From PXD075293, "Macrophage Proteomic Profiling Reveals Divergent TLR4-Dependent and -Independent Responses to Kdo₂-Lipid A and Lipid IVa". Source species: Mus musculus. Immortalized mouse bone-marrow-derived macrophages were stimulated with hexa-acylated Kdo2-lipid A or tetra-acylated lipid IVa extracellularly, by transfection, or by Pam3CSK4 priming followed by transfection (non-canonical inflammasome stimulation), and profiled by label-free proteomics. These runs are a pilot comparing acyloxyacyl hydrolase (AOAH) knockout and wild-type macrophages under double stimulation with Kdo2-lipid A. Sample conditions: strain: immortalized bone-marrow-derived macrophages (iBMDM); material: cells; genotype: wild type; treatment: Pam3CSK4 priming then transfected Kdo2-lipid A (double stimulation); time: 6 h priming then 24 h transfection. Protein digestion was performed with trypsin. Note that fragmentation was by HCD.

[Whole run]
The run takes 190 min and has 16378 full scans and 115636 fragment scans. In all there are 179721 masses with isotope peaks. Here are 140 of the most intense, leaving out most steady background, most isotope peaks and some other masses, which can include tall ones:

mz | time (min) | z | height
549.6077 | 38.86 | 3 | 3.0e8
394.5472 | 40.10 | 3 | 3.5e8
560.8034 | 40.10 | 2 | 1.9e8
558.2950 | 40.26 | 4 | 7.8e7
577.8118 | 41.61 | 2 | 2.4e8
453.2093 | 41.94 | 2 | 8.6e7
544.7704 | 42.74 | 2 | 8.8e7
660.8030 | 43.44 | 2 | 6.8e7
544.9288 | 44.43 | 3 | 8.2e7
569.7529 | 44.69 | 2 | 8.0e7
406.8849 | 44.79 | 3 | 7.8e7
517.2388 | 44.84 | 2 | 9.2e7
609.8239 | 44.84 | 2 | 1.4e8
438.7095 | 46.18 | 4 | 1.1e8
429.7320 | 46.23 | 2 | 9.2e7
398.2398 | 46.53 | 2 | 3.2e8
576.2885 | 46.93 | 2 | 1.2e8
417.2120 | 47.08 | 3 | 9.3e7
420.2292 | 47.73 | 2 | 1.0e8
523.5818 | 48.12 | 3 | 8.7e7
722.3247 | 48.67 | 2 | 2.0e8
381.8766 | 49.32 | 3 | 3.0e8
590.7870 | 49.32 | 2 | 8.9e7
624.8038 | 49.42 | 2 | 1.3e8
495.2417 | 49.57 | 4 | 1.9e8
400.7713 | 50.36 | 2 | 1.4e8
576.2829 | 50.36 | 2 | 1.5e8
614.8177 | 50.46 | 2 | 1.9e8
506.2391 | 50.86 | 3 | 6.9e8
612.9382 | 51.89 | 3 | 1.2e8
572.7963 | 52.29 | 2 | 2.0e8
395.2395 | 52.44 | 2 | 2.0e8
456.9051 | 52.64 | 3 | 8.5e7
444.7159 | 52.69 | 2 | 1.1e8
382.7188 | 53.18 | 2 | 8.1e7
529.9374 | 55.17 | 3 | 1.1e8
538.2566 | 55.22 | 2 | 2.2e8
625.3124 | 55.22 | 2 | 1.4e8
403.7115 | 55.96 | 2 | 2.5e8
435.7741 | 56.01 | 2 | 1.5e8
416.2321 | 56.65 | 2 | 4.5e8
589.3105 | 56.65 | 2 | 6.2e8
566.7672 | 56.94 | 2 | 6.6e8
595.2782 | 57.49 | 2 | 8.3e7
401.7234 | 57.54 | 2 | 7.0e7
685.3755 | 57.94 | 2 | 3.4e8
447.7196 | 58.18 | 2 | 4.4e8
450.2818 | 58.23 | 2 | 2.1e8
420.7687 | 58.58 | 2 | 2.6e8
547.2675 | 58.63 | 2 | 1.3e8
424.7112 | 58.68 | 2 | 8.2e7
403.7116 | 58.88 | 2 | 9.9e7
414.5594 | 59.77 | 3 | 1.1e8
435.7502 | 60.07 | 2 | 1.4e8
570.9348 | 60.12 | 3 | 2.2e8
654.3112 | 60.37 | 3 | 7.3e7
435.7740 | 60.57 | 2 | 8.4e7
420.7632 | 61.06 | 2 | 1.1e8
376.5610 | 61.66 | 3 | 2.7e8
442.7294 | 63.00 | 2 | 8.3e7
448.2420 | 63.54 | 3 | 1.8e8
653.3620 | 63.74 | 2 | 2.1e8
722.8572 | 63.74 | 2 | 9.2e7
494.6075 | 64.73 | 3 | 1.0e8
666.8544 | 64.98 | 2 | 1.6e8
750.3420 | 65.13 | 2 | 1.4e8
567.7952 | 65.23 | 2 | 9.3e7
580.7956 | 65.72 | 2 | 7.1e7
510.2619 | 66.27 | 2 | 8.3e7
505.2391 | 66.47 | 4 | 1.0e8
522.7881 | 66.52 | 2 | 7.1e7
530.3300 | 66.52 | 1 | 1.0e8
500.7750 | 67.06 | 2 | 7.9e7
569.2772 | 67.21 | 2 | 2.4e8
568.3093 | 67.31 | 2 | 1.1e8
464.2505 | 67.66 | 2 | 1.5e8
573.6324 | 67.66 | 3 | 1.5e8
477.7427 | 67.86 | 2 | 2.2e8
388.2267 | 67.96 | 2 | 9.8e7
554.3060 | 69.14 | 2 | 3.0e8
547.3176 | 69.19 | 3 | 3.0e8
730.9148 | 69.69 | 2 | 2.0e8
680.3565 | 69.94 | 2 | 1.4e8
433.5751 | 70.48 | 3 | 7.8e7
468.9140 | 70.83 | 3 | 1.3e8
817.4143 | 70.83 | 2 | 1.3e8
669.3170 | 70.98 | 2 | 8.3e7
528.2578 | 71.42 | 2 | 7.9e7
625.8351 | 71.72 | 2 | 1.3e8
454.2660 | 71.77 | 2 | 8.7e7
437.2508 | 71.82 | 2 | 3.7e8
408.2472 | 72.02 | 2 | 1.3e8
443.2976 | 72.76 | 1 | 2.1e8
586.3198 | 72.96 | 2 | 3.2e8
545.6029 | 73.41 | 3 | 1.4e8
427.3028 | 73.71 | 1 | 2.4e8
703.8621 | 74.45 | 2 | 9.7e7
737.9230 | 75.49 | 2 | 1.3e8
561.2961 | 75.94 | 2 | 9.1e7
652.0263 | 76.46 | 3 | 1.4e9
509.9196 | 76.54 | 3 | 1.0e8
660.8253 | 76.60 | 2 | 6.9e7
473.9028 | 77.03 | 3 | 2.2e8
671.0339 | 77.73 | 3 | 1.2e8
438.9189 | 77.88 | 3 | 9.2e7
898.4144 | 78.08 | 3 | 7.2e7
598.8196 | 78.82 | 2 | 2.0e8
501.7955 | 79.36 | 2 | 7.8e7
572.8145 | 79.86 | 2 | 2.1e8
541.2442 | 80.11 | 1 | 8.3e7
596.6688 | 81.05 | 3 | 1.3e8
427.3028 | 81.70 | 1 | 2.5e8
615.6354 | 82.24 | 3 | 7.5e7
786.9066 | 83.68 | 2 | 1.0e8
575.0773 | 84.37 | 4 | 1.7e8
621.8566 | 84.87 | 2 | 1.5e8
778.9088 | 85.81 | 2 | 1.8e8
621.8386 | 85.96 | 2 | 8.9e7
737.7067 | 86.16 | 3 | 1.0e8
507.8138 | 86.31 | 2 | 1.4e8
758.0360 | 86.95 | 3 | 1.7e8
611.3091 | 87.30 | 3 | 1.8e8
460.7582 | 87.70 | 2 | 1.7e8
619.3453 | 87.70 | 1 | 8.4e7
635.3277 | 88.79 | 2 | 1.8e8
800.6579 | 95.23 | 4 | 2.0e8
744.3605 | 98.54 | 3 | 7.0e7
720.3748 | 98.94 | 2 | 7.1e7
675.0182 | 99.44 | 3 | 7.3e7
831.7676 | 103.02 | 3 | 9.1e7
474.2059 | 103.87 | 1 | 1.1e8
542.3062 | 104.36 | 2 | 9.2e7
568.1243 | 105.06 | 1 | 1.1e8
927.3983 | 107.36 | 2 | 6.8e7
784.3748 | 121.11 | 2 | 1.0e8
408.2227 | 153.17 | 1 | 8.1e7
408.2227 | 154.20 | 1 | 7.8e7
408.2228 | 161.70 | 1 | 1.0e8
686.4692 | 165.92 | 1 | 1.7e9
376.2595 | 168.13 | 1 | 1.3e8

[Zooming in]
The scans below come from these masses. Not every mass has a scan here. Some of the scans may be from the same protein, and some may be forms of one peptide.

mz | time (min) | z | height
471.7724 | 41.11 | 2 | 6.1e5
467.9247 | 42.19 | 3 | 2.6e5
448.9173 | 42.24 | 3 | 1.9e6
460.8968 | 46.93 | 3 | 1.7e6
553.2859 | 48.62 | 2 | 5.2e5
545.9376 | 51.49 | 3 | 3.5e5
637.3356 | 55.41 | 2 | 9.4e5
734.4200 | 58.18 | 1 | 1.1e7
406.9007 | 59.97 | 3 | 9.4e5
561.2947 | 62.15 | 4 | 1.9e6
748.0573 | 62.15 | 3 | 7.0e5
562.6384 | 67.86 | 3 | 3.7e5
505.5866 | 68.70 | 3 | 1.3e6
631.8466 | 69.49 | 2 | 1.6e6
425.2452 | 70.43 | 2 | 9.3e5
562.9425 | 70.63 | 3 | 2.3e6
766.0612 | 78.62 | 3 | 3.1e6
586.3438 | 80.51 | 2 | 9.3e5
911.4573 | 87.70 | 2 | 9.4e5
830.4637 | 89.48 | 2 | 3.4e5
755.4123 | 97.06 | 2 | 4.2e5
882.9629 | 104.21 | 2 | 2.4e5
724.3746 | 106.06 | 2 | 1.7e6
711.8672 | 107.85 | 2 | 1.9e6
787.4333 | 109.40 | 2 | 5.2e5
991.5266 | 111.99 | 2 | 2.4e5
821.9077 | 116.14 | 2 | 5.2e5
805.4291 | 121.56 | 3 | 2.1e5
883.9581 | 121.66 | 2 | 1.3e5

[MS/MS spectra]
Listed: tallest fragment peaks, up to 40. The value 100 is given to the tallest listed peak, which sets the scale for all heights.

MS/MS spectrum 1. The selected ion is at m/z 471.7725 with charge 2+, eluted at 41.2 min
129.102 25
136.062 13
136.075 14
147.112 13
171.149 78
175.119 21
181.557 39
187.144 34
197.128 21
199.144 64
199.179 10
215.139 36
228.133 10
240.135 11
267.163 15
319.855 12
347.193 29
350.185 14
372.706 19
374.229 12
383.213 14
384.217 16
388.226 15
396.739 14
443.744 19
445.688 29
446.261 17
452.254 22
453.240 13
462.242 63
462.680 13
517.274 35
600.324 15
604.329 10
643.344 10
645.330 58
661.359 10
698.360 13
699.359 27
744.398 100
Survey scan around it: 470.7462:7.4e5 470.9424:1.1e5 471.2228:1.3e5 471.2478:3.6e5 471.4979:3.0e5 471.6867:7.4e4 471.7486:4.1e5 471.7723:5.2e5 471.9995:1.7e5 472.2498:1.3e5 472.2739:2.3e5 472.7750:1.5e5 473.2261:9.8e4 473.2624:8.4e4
Annotated peaks:
175.119: y1 +R
388.226: y3 +NV
517.274: y4 +E
645.330: y5 +Q
744.398: y6 +V
372.706: y6^2+
199.144: b2 +VV
171.149: a2
Best match: VVVQENVR
Estimated confidence: confident, 98%

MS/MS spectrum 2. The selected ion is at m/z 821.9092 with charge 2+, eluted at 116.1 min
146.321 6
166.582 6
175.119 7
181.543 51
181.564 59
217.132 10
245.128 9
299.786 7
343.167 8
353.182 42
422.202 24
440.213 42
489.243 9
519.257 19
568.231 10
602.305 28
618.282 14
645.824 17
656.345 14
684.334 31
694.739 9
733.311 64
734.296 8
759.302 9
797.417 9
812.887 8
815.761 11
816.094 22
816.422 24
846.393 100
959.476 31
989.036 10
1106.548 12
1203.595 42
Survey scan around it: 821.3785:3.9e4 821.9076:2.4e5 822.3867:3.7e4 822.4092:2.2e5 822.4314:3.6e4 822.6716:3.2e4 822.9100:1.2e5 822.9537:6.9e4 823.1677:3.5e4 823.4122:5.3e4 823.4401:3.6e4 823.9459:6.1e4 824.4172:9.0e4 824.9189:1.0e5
Annotated peaks:
175.119: y1 +R
489.243: y4 +DQA
618.282: y5 +E
733.311: y6 +D
846.393: y7 +L
959.476: y8 +I
1106.548: y9 +F
1203.595: y10 +P
602.305: y10^2+
645.824: y11^2+ +S
353.182: b3 +(-17.03)-QLQ
440.213: b4 +S
684.334: b6 +PF
797.417: b7 +I
422.202: b4-H2O
519.257: b5-H2O
217.132: int PF-CO
245.128: int PF
Best match: (-17.03)-QLQSPFILDEDQAR
Estimated confidence: confident, 99%

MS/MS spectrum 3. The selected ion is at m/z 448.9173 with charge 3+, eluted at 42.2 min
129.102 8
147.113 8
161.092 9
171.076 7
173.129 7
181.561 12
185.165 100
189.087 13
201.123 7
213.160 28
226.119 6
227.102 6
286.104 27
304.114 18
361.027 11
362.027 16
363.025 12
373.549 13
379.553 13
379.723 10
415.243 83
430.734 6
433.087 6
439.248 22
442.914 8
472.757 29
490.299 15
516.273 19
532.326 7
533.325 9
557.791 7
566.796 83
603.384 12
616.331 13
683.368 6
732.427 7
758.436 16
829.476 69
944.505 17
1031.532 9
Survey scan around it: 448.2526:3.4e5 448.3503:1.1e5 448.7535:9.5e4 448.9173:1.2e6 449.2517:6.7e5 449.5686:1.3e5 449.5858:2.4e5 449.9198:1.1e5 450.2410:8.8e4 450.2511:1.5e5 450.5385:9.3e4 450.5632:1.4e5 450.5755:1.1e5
Annotated peaks:
147.113: y1 +K
490.299: y4 +NTK
603.384: y5 +I
732.427: y6 +E
829.476: y7 +P
415.243: y7^2+
944.505: y8 +D
472.757: y8^2+
1031.532: y9 +S
566.796: y10^2+ +T
616.331: y11^2+ +V
213.160: b2 +LV
129.102: y1-H2O
557.791: y10-H2O^2+
185.165: a2
442.914: parent-H2O^3+
161.092: int TS-CO
171.076: int TS-H2O
173.129: int VT-CO
189.087: int TS
201.123: int VT
227.102: int PE
286.104: int TSD-H2O
304.114: int TSD
683.368: int PEINTK
Best match: LVTSDPEINTKK
Estimated confidence: confident, 99%

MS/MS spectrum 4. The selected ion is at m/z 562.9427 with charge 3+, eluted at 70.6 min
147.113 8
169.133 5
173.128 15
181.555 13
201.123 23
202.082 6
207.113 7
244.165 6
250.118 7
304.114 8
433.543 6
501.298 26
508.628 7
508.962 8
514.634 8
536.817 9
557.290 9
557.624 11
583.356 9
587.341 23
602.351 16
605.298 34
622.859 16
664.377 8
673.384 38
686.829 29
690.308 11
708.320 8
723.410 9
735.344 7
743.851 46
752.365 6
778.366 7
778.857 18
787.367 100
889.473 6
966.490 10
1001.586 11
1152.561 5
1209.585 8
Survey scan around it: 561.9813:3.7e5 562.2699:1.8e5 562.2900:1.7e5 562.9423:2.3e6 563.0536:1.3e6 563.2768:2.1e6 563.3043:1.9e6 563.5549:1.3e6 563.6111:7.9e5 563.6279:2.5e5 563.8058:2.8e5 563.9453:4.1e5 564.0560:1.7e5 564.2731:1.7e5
Annotated peaks:
147.113: y1 +K
966.490: y8
1152.561: y9 +W
1209.585: y10 +G
605.298: y10^2+
686.829: y11^2+ +Y
743.851: y12^2+ +N
787.367: y13^2+ +S
201.123: b2 +IS
735.344: y12-NH3^2+
778.366: y13-H2O^2+
778.857: y13-NH3^2+
173.128: a2
202.082: int SN
Best match: ISNYGWDQSDKFVK
Estimated confidence: confident, 99%
Probable second peptide in the scan: TSDIFGSPVTATAPLAHPNKPK [z=4] - y2 244.165, b3 304.114, y5 583.356, b7 708.320, y9 1001.586

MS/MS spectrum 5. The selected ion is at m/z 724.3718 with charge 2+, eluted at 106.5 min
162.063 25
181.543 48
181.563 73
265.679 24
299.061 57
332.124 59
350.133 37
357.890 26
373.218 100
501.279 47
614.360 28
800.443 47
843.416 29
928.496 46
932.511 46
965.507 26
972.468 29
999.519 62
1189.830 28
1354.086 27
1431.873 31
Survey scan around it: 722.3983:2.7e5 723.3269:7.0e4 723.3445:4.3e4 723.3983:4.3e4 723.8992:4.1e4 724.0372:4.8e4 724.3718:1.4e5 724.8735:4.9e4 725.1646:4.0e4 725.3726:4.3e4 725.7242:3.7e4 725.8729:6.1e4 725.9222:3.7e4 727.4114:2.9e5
Annotated peaks:
373.218: y3 +PTR
501.279: y4 +Q
614.360: y5 +L
800.443: y6 +W
928.496: y7 +Q
350.133: b3 +DSF
332.124: b3-H2O
Best match: DSFVAQWLQPTR
Estimated confidence: confident, 99%

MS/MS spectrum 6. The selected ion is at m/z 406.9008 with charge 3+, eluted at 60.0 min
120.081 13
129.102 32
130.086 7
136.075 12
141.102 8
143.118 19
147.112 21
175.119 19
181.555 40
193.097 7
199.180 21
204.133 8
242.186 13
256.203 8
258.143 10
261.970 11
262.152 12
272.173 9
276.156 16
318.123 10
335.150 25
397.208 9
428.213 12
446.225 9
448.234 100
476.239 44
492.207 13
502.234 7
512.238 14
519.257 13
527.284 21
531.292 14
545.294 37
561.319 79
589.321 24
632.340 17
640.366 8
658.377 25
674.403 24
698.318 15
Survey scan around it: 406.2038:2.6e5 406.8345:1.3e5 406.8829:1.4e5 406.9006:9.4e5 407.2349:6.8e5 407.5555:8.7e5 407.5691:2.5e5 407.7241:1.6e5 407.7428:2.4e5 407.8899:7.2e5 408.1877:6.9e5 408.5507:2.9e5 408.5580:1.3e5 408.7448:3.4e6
Annotated peaks:
175.119: y1 +R
335.150: y2 +C(+57.02)
448.234: y3 +L
561.319: y4 +I
674.403: y5 +I
446.225: b4
545.294: b5 +V
658.377: b6 +I
318.123: y2-NH3
428.213: b4-H2O
527.284: b5-H2O
640.366: b6-H2O
Best match: KTDTVIILC(+57.02)R
Estimated confidence: confident, 99%

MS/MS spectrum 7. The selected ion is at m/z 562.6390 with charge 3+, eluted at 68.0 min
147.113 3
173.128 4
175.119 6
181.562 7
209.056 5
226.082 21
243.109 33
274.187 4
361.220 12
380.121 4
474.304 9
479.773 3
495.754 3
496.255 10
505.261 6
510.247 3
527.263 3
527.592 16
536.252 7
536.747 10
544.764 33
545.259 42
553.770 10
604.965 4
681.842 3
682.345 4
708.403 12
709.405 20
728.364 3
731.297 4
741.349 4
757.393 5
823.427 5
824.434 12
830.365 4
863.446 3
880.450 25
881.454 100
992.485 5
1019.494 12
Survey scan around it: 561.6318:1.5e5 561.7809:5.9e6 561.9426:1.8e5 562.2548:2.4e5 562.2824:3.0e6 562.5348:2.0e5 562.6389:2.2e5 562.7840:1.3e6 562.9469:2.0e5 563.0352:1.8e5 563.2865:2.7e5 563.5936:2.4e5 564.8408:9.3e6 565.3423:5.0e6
Annotated peaks:
147.113: y1 +K
479.773: y9^2+
728.364: b8
496.255: b5-NH3
Best match: RGGLEAGSPAINLM(+15.99)GVK
Estimated confidence: possible, 60%
Probable second peptide in the scan: NQGDFSLSVR [z=2] - y1 175.119, b2 243.109, y2 274.187, y3 361.220, y4 474.304, y6 708.403, y7 823.427, y8 880.450

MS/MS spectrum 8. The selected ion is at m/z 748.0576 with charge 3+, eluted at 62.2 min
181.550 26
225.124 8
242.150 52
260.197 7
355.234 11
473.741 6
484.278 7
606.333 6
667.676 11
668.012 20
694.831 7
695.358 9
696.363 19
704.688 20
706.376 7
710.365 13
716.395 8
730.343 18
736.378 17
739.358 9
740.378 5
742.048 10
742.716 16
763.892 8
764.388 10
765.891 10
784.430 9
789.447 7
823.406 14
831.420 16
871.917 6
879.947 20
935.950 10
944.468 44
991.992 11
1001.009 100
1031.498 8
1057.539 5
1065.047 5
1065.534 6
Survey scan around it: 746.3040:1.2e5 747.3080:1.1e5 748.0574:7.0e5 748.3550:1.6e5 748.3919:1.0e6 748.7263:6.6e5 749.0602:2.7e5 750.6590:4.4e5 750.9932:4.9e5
Annotated peaks:
260.197: y2 +LK
716.395: y6
831.420: y7 +D
1031.498: y9 +AE
765.891: y13^2+
823.406: y14^2+ +D
879.947: y15^2+ +I
944.468: y16^2+ +E
1001.009: y17^2+ +L
667.676: y17^3+
1065.047: y18^2+ +Q
710.365: y18^3+
242.150: b2 +LQ
355.234: b3 +L
484.278: b4 +E
606.333: b10^2+
706.376: b12^2+ +AE
763.892: b13^2+ +D
991.992: b17^2+
935.950: y16-NH3^2+
225.124: b2-NH3
695.358: b6-NH3
742.048: parent-H2O^3+
668.012: y17^3+ isotope
764.388: b13^2+ isotope
Best match: LQLEIDQKKDAEDQEAQLK
Estimated confidence: confident, 99%

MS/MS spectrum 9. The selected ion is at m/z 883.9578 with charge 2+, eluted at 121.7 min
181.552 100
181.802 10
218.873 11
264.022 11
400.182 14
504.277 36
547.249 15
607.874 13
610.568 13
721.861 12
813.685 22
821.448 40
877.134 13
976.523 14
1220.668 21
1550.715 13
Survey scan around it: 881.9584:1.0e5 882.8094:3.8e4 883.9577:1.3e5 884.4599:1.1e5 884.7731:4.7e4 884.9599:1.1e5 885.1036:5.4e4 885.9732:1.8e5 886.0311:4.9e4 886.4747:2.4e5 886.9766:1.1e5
Annotated peaks:
504.277: y4
821.448: y7 +GFI
1220.668: y11
400.182: b4
547.249: b5 +F
Best match: DGLNFGTQIGFISLRE
Estimated confidence: probable, 90%

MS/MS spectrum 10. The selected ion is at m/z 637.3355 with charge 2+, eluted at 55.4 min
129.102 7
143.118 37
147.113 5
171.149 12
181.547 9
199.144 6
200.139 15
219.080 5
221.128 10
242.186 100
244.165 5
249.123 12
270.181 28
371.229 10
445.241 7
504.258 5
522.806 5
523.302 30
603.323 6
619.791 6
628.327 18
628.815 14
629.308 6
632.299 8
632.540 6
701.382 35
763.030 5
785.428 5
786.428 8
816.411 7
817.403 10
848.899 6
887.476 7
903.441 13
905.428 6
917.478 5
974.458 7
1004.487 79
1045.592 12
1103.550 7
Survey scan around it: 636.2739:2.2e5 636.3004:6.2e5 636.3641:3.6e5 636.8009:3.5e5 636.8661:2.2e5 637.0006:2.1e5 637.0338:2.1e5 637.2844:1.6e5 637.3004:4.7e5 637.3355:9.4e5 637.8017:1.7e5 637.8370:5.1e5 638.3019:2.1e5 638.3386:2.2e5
Annotated peaks:
147.113: y1 +K
701.382: y6
816.411: y7 +D
903.441: y8 +S
1004.487: y9 +T
1103.550: y10 +V
270.181: b2 +(+57.02)-LV
371.229: b3 +T
129.102: y1-H2O
143.118: a1
242.186: a2
628.327: parent-H2O^2+
628.815: parent-NH3^2+
Best match: (+57.02)-LVTSDPEINTK
Estimated confidence: probable, 85%

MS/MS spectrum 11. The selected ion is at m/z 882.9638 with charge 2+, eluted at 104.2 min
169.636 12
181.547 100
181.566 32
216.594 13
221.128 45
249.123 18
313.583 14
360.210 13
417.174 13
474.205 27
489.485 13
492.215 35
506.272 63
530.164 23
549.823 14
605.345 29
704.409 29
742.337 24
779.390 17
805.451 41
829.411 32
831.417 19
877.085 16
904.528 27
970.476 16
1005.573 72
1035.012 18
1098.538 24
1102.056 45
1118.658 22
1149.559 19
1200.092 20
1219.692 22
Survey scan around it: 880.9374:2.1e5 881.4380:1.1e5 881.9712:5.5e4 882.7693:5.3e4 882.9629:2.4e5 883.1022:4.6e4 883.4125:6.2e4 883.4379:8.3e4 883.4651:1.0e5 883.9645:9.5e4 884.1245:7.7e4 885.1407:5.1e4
Annotated peaks:
506.272: y4
605.345: y5 +V
704.409: y6 +V
805.451: y7 +T
904.528: y8 +V
1005.573: y9 +T
1118.658: y10 +I
1219.692: y11 +T
417.174: b3 +ETW
742.337: b6-H2O
Best match: ETWETITVTVVPAYR
Estimated confidence: confident, 99%

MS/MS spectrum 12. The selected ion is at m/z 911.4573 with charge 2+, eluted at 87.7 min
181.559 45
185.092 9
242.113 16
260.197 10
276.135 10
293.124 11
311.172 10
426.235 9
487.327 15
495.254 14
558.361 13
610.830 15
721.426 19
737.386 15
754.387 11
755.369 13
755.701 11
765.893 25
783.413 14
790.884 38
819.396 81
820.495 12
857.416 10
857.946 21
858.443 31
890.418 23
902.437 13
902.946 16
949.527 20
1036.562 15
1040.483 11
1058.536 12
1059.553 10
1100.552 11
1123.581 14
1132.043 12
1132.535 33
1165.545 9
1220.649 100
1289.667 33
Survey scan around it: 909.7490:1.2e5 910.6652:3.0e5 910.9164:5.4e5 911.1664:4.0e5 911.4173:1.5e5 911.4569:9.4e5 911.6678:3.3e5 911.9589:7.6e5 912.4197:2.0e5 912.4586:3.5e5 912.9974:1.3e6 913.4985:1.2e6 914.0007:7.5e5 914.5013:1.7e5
Annotated peaks:
260.197: y2 +IK
487.327: y4 +NL
558.361: y5 +A
721.426: y6 +Y
820.495: y7 +V
949.527: y8 +E
1036.562: y9 +S
1123.581: y10 +S
1220.649: y11 +P
610.830: y11^2+
790.884: y14^2+ +P(+15.99)SC(+57.02)
819.396: y15^2+ +G
902.437: parent-H2O^2+
902.946: parent-NH3^2+
185.092: int PS
Best match: ALGP(+15.99)SC(+57.02)PSSEVYANLIK
Estimated confidence: likely, 75%

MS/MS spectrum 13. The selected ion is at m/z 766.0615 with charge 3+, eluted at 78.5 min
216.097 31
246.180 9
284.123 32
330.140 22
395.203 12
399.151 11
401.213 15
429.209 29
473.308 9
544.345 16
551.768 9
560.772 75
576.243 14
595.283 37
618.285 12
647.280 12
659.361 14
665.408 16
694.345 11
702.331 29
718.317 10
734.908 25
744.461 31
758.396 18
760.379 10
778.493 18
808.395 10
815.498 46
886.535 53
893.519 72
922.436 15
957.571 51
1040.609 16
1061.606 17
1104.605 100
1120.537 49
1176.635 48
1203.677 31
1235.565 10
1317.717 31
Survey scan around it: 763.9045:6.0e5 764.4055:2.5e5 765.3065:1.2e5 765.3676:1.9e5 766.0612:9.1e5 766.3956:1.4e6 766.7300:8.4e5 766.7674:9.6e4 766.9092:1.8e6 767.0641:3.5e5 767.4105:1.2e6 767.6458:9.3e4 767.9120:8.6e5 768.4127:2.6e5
Annotated peaks:
395.203: y3 +GYR
595.283: y5 +AE
694.345: y6 +V
808.395: y7 +N
922.436: y8 +N
1120.537: y10 +PT
560.772: y10^2+
1235.565: y11 +D
618.285: y11^2+
702.331: y13^2+ +PA
665.408: b6
778.493: b7 +L
893.519: b8 +D
1061.606: b10 +PA
1176.635: b11 +D
551.768: y10-H2O^2+
760.379: parent-NH3^3+
284.123: int DPA
399.151: int DPAD
Best match: GQRPIILDPADPTNNVAEGYR
Estimated confidence: confident, 99%
Probable second peptide in the scan: SQNVM(+15.99)AAASIANIVK [z=2] - b2 216.097, y2 246.180, b3 330.140, b4 429.209, y4 473.308, y5 544.345, b5 576.243, b6 647.280, b7 718.317, y7 744.461, y8 815.498, y9 886.535, y10 957.571, y11 1104.605, y12 1203.677, y13 1317.717

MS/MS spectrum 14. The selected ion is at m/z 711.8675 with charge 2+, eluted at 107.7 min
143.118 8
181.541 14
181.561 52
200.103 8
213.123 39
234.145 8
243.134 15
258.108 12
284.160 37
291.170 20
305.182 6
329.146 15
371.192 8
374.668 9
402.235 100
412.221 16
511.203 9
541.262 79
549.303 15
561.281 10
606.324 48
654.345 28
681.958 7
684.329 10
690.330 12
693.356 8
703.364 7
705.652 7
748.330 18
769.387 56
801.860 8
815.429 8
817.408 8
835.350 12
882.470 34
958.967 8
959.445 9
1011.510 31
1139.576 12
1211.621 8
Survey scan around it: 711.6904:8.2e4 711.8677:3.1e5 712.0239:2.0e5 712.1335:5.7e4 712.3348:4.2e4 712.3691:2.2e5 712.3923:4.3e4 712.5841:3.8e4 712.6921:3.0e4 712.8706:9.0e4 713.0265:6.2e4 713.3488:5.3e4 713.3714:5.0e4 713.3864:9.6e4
Annotated peaks:
234.145: y2 +SK
305.182: y3 +A
402.235: y4 +P
549.303: y5 +F
606.324: y6 +G
769.387: y7 +Y
882.470: y8 +L
1011.510: y9 +E
1139.576: y10 +Q
213.123: b2 +(+42.01)-AV
284.160: b3 +A
412.221: b4 +Q
541.262: b5 +E
654.345: b6 +L
817.408: b7 +Y
561.281: y10-H2O^2+
200.103: int AQ
243.134: int EL
258.108: int QE
329.146: int AQE
371.192: int QEL
Best match: (+42.01)-AVAQELYGFPASK
Estimated confidence: confident, 99%

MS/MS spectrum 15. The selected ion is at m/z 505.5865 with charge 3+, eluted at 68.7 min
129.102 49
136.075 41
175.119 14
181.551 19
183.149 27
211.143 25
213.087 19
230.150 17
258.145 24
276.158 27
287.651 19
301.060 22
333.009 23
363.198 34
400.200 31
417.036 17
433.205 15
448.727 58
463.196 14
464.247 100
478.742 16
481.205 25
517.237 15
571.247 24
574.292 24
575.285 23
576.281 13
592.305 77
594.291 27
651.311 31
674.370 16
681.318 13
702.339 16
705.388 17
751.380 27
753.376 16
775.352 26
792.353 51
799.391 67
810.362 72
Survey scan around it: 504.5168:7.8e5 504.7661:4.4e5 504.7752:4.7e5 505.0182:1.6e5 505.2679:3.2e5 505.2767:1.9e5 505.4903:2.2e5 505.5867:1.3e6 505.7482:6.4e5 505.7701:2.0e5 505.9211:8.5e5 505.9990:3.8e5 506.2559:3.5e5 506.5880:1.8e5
Annotated peaks:
175.119: y1 +R
363.198: y3 +ST
464.247: y4 +T
592.305: y5 +Q
705.388: y6 +L
481.205: b4
594.291: b5 +L
681.318: b6 +S
810.362: b7 +E
574.292: y5-H2O
287.651: y5-H2O^2+
463.196: b4-H2O
576.281: b5-H2O
792.353: b7-H2O
Best match: EHDVLSELQTSTR
Estimated confidence: confident, 99%

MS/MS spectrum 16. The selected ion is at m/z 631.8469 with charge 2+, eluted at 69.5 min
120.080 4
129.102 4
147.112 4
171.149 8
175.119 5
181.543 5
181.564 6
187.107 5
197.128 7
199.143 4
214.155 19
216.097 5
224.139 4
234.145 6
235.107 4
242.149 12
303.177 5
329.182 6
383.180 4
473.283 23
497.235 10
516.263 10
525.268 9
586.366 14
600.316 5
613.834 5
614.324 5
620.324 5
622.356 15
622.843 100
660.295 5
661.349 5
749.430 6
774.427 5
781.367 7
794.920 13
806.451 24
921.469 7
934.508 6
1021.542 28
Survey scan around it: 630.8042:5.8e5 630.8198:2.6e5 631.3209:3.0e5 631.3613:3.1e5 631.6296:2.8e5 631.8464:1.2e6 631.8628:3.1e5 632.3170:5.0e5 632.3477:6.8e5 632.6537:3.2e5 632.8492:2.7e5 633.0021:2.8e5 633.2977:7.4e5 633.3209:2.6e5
Annotated peaks:
175.119: y1 +R
303.177: y2 +Q
473.283: y4 +GL
586.366: y5 +L
749.430: y6 +Y
806.451: y7 +G
934.508: y8 +Q
1021.542: y9 +S
242.149: b2 +QL
329.182: b3 +S
224.139: b2-H2O
497.235: b5-NH3
660.295: b6-NH3
214.155: a2
622.843: parent-H2O^2+
216.097: int SQ
Best match: QLSQGYLGLQR
Estimated confidence: confident, 99%

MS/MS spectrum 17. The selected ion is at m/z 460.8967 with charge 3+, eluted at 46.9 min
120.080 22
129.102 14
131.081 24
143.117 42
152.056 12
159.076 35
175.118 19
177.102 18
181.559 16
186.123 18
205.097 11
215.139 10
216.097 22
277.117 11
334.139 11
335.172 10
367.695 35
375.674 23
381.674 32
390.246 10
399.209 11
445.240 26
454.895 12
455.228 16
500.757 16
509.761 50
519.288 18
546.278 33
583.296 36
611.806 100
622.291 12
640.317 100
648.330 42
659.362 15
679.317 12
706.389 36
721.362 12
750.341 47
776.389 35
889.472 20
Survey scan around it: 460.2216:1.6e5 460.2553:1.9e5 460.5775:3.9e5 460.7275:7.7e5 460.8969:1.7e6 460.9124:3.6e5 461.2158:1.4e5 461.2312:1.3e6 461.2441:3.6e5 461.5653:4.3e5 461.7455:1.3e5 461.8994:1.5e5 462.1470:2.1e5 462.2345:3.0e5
Annotated peaks:
175.118: y1 +R
390.246: y3 +SK
519.288: y4 +E
648.330: y5 +E
776.389: y6 +Q
889.472: y7 +I
445.240: y7^2+
509.761: y8^2+ +E
583.296: y9^2+ +F
611.806: y10^2+ +G
640.317: y11^2+ +G
159.076: b2 +TG
216.097: b3 +G
500.757: y8-H2O^2+
131.081: a2
454.895: parent-H2O^3+
177.102: int GF-CO
205.097: int GF
277.117: int FE
334.139: int GFE
120.080: immonium F
455.228: parent-H2O^3+ isotope
Best match: TGGFEIQEESKR
Estimated confidence: confident, 99%

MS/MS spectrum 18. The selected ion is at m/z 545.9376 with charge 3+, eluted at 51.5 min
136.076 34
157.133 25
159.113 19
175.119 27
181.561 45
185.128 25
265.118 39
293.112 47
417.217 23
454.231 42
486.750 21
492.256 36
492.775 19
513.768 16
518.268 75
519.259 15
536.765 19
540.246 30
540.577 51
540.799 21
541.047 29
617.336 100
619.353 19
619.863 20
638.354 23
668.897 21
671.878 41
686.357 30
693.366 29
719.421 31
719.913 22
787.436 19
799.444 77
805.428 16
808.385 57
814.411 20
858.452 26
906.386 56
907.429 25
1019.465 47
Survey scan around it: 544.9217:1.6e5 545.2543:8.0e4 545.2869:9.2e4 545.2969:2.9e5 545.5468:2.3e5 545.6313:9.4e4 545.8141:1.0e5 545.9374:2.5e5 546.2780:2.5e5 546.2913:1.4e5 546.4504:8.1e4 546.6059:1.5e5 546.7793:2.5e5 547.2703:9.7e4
Annotated peaks:
175.119: y1 +R
417.217: y3 +NQ
518.268: y4 +T
617.336: y5 +V
787.436: y7 +GI
906.386: b8
1019.465: b9 +I
136.076: immonium Y
Best match: KEPESYDGIVTNQR
Estimated confidence: probable, 90%

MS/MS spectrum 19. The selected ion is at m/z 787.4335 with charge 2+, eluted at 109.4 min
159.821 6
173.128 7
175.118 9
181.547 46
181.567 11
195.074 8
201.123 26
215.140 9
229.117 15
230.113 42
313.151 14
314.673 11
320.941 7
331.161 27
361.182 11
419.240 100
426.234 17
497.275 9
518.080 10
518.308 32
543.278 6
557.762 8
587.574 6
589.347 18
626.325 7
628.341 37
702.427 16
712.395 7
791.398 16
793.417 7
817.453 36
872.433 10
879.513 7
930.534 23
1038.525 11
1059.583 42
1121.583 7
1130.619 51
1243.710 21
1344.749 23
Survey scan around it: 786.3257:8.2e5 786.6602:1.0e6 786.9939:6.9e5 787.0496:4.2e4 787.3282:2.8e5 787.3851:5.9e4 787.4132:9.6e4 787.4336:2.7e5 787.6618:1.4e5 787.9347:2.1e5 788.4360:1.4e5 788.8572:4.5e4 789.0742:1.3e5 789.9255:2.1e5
Annotated peaks:
175.118: y1 +R
419.240: y3 +PF
518.308: y4 +V
589.347: y5 +A
702.427: y6 +L
817.453: y7 +D
930.534: y8 +L
1059.583: y9 +E
1130.619: y10 +A
1243.710: y11 +L
1344.749: y12 +T
230.113: b2 +TQ
331.161: b3 +T
872.433: b8
313.151: b3-H2O
426.234: b4-H2O
497.275: b5-H2O
201.123: int LD-CO
215.140: int TL
229.117: int LD
Best match: TQTLAELDLAVPFR
Estimated confidence: confident, 99%

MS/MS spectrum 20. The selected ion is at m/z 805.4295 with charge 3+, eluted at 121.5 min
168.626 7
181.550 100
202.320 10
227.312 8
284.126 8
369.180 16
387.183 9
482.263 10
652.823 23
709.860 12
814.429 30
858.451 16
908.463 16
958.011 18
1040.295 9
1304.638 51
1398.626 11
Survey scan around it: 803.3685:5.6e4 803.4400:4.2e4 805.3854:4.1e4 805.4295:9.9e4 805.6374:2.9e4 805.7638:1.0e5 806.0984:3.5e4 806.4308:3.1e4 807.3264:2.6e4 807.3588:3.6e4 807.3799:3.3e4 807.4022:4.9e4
Annotated peaks:
1304.638: y11
652.823: y11^2+
814.429: y14^2+ +PLI
908.463: y16^2+ +TS
958.011: y17^2+ +V
387.183: b4
369.180: b4-H2O
482.263: b5-H2O
Best match: GDLTIVTSPLIPDNFLHGFTTR
Estimated confidence: possible, 60%

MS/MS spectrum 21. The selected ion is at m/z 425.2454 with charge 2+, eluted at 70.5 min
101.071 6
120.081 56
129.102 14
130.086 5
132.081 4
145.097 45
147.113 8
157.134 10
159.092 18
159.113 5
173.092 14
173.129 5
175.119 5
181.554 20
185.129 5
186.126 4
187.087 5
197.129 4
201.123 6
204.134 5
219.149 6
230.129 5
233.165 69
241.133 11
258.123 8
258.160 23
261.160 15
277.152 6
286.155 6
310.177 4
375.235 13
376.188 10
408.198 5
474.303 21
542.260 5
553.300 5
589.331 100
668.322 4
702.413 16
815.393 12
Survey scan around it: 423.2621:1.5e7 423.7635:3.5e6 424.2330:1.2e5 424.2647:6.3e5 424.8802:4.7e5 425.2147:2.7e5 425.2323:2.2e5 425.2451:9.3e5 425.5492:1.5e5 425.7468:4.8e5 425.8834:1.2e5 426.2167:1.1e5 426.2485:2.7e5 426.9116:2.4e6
Annotated peaks:
175.119: y1 +R
375.235: y3 +VT
474.303: y4 +V
589.331: y5 +D
702.413: y6 +L
261.160: b2 +FL
376.188: b3 +D
233.165: a2
173.129: int VT-CO
201.123: int VT
120.081: immonium F
Best match: FLDVVTR
Estimated confidence: confident, 98%

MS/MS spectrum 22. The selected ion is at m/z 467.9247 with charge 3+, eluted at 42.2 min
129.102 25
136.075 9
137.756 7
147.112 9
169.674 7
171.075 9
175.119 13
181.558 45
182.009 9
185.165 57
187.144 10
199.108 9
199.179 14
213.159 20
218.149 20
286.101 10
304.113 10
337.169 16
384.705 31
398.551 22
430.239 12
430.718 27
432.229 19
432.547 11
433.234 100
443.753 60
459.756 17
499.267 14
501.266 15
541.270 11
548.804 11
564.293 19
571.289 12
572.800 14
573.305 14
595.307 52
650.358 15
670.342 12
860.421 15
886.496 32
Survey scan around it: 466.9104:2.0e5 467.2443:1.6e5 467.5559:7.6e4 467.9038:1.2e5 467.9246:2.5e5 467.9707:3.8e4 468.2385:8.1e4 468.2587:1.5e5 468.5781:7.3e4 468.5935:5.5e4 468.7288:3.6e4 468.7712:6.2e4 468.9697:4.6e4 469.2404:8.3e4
Annotated peaks:
147.112: y1 +K
886.496: y7
443.753: y7^2+
501.266: y8^2+ +D
595.307: y10^2+ +TS
213.159: b2 +LV
129.102: y1-H2O
185.165: a2
286.101: int TSD-H2O
304.113: int TSD
Best match: LVTSDPEINTK(+57.02)K
Estimated confidence: unlikely, 25%
Also possible: LVTSDPE(+57.02)INTKK (unlikely, 15%)

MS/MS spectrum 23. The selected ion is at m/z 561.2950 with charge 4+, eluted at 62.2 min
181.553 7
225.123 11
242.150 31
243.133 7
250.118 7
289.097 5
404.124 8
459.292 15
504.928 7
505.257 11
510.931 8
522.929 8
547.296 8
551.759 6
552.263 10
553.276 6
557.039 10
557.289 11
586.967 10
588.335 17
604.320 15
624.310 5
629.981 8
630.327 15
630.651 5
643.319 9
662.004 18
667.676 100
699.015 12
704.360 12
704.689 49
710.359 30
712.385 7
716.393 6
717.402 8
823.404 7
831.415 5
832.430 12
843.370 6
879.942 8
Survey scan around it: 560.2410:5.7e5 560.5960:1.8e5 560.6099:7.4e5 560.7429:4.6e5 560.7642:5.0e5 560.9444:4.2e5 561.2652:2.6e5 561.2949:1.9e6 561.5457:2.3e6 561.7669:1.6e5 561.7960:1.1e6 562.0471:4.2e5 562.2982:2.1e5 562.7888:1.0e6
The same neutral mass as scan 8, at another charge and at about the same time. Recurring here: that scan's b2, y6, y7, y14^2+, y15^2+, y17^3+ and y18^3+.
Annotated peaks:
459.292: y4
588.335: y5 +E
716.393: y6 +Q
831.415: y7 +D
510.931: y13^3+
823.404: y14^2+ +D
879.942: y15^2+ +I
586.967: y15^3+
629.981: y16^3+ +E
667.676: y17^3+ +L
710.359: y18^3+ +Q
242.150: b2 +LQ
712.385: b6
225.123: b2-NH3
557.039: parent-NH3^4+
243.133: int LE
557.289: parent-NH3^4+ isotope
Best match: LQLEIDQKKDAEDQEAQLK
Estimated confidence: confident, 99%

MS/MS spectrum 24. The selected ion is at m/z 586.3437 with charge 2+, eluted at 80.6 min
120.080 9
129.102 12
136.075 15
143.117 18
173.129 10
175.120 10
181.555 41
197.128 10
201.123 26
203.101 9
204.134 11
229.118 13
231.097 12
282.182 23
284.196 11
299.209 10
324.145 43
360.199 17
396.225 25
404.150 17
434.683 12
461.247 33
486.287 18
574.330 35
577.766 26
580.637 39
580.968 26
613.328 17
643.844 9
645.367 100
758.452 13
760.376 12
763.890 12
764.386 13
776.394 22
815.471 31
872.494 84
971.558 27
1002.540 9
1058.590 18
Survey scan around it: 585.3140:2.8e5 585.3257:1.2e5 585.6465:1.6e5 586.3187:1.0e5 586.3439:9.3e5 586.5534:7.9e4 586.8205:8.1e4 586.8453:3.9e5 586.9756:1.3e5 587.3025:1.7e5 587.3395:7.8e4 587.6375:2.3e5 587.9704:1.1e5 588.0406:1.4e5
Annotated peaks:
175.120: y1 +R
360.199: y4 +GAG
461.247: y5 +T
574.330: y6 +I
645.367: y7 +A
758.452: y8 +I
815.471: y9 +G
872.494: y10 +G
971.558: y11 +V
486.287: y11^2+
1058.590: y12 +S
201.123: b2 +IS
282.182: b3-H2O
396.225: b5-H2O
173.129: a2
Best match: ISVGGIAITGAGR
Estimated confidence: confident, 99%

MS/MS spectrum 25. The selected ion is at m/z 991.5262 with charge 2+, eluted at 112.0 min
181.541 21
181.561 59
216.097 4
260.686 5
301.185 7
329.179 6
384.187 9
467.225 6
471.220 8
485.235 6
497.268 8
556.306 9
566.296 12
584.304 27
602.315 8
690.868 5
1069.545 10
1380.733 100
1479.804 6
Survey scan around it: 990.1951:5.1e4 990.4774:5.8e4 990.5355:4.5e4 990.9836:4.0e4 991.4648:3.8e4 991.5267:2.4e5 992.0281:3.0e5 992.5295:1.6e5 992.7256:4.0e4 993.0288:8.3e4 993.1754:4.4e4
Annotated peaks:
1069.545: y10
1380.733: y13 +PTL
690.868: y13^2+
1479.804: y14 +V
216.097: b3 +TGG
329.179: b4 +I
602.315: b7 +SSV
485.235: b6-H2O
584.304: b7-H2O
301.185: a4
Best match: TGGISSVPTLSSLNLFSSSK
Estimated confidence: probable, 90%

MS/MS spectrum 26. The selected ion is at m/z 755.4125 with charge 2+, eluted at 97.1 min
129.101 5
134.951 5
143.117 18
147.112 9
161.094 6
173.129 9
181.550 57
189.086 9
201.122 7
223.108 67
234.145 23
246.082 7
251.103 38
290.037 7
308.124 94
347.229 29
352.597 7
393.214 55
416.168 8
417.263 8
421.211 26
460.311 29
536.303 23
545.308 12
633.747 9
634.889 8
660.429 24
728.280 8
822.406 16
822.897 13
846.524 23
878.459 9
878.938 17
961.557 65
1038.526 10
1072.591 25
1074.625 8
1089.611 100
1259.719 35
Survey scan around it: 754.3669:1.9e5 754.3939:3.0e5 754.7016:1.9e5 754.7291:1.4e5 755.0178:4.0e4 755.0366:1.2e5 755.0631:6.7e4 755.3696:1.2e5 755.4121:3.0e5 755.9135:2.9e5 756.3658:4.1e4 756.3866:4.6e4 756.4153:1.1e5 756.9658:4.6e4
Annotated peaks:
147.112: y1 +K
234.145: y2 +S
347.229: y3 +L
460.311: y4 +I
660.429: y6 +TV
846.524: y8 +SV
961.557: y9 +D
1089.611: y10 +Q
545.308: y10^2+
1259.719: y12 +GI
251.103: b2 +SY
308.124: b3 +G
421.211: b4 +I
129.101: y1-H2O
1072.591: y10-NH3
536.303: y10-H2O^2+
223.108: a2
393.214: a4
173.129: int VT-CO
201.122: int VT
Best match: SYGIQDSVTVILSK
Estimated confidence: confident, 99%

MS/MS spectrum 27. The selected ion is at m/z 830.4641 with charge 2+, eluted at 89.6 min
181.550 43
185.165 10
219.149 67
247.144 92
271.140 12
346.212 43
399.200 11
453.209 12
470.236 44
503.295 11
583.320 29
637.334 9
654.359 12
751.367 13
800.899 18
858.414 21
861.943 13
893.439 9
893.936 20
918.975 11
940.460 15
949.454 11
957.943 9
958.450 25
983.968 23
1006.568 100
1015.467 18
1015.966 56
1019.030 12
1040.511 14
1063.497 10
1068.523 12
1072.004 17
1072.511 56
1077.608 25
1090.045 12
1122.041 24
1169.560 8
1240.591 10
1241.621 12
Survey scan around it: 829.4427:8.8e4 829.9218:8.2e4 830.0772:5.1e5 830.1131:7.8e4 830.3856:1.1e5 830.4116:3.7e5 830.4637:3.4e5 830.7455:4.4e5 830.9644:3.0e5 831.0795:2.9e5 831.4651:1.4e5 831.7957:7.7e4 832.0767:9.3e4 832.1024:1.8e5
Annotated peaks: none
Best match: none found

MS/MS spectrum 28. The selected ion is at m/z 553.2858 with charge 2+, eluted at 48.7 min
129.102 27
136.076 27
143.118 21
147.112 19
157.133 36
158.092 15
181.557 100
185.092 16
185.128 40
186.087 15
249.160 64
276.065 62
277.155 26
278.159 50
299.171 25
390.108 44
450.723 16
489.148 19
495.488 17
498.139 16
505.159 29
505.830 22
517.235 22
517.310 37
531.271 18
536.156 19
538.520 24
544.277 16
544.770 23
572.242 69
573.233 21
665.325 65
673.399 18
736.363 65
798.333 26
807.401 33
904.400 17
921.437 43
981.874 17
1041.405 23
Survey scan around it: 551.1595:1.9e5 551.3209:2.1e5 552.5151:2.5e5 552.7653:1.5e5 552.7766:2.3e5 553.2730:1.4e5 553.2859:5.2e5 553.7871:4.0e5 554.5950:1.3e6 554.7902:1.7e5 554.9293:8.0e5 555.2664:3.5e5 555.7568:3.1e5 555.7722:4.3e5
Annotated peaks:
147.112: y1 +K
665.325: y6
736.363: y7 +A
807.401: y8 +A
921.437: y9 +N
185.128: b2 +LA
299.171: b3 +N
129.102: y1-H2O
904.400: y9-NH3
157.133: a2
544.277: parent-H2O^2+
544.770: parent-NH3^2+
Best match: LANAAGFNAEK
Estimated confidence: confident, 99%
Probable second peptide in the scan: RGDGADPEGEGVTLQR [z=3] - y4 517.310, b6 572.242, y6 673.399, b8 798.333

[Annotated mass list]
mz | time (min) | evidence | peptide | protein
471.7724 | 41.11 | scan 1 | VVVQENVR | Lacc1
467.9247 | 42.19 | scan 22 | LVTSDPEINTK(+57.02)K (only a guess) | Nudc, if the peptide is right
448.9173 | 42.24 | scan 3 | LVTSDPEINTKK | Nudc
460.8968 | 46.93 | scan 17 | TGGFEIQEESKR | Parp9
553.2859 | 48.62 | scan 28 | LANAAGFNAEK | Lacc1
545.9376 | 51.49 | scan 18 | KEPESYDGIVTNQR | Lacc1
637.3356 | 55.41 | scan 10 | (+57.02)-LVTSDPEINTK | Nudc
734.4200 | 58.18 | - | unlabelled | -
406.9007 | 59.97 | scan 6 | KTDTVIILC(+57.02)R | Cacybp
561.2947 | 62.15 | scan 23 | LQLEIDQKKDAEDQEAQLK | Nudc
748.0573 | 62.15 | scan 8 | LQLEIDQKKDAEDQEAQLK | Nudc
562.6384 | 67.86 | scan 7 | RGGLEAGSPAINLM(+15.99)GVK (uncertain) | Parp9, if the peptide is right
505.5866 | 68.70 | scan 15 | EHDVLSELQTSTR | Parp9
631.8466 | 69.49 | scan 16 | QLSQGYLGLQR | Oasl1
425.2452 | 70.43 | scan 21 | FLDVVTR | Uap1l1
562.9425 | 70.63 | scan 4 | ISNYGWDQSDKFVK | Cacybp
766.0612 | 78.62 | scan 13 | GQRPIILDPADPTNNVAEGYR | Oasl1
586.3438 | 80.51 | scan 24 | ISVGGIAITGAGR | Parp9
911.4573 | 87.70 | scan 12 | ALGP(+15.99)SC(+57.02)PSSEVYANLIK (uncertain) | Oasl1, if the peptide is right
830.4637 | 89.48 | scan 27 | unlabelled | -
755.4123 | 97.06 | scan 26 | SYGIQDSVTVILSK | Oasl1
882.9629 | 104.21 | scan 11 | ETWETITVTVVPAYR | Oasl1
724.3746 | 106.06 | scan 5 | DSFVAQWLQPTR | Oasl1
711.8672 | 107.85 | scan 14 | (+42.01)-AVAQELYGFPASK | Oasl1
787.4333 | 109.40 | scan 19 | TQTLAELDLAVPFR | Nudc
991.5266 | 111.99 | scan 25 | TGGISSVPTLSSLNLFSSSK | Lacc1
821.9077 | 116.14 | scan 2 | (-17.03)-QLQSPFILDEDQAR | Uap1l1
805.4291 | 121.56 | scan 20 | GDLTIVTSPLIPDNFLHGFTTR (uncertain) | Lacc1, if the peptide is right
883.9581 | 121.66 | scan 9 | DGLNFGTQIGFISLRE | Lacc1

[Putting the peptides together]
- Scans 1, 9, 18, 25 and 28: 5 peptides of Purine nucleoside phosphorylase LACC1 (Lacc1, Q8BZT9). These scans cover residues 198-217, 223-230, 232-242, 260-273 and 415-430 of its 430 residues. Scan 20 may belong here too.
- Scans 2 and 21: 2 peptides of UDP-N-acetylhexosamine pyrophosphorylase-like protein 1 (Uap1l1, Q3TW96). These scans cover residues 340-346 and 487-500 of its 507 residues.
- Scans 3, 8, 10, 19 and 23: 4 peptides of Nuclear migration protein nudC (Nudc, O35685). These scans cover residues 115-133, 176-189 and 258-269 of its 332 residues. Scan 22 may belong here too.
- Scans 4 and 6: 2 peptides of Calcyclin-binding protein (Cacybp, Q9CXW3). These scans cover residues 76-89 and 147-156 of its 229 residues.
- Scans 5, 11, 13, 14, 16 and 26: 6 peptides of 2'-5'-oligoadenylate synthase-like protein 1 (Oasl1, Q8VI94). These scans cover residues 2-14, 16-27, 144-158, 294-314, 380-390 and 487-500 of its 511 residues. Scan 12 may belong here too.
- Scans 15, 17 and 24: 3 peptides of Protein mono-ADP-ribosyltransferase PARP9 (Parp9, Q8CAS9). These scans cover residues 158-169, 177-189 and 566-578 of its 866 residues. Scan 7 may belong here too.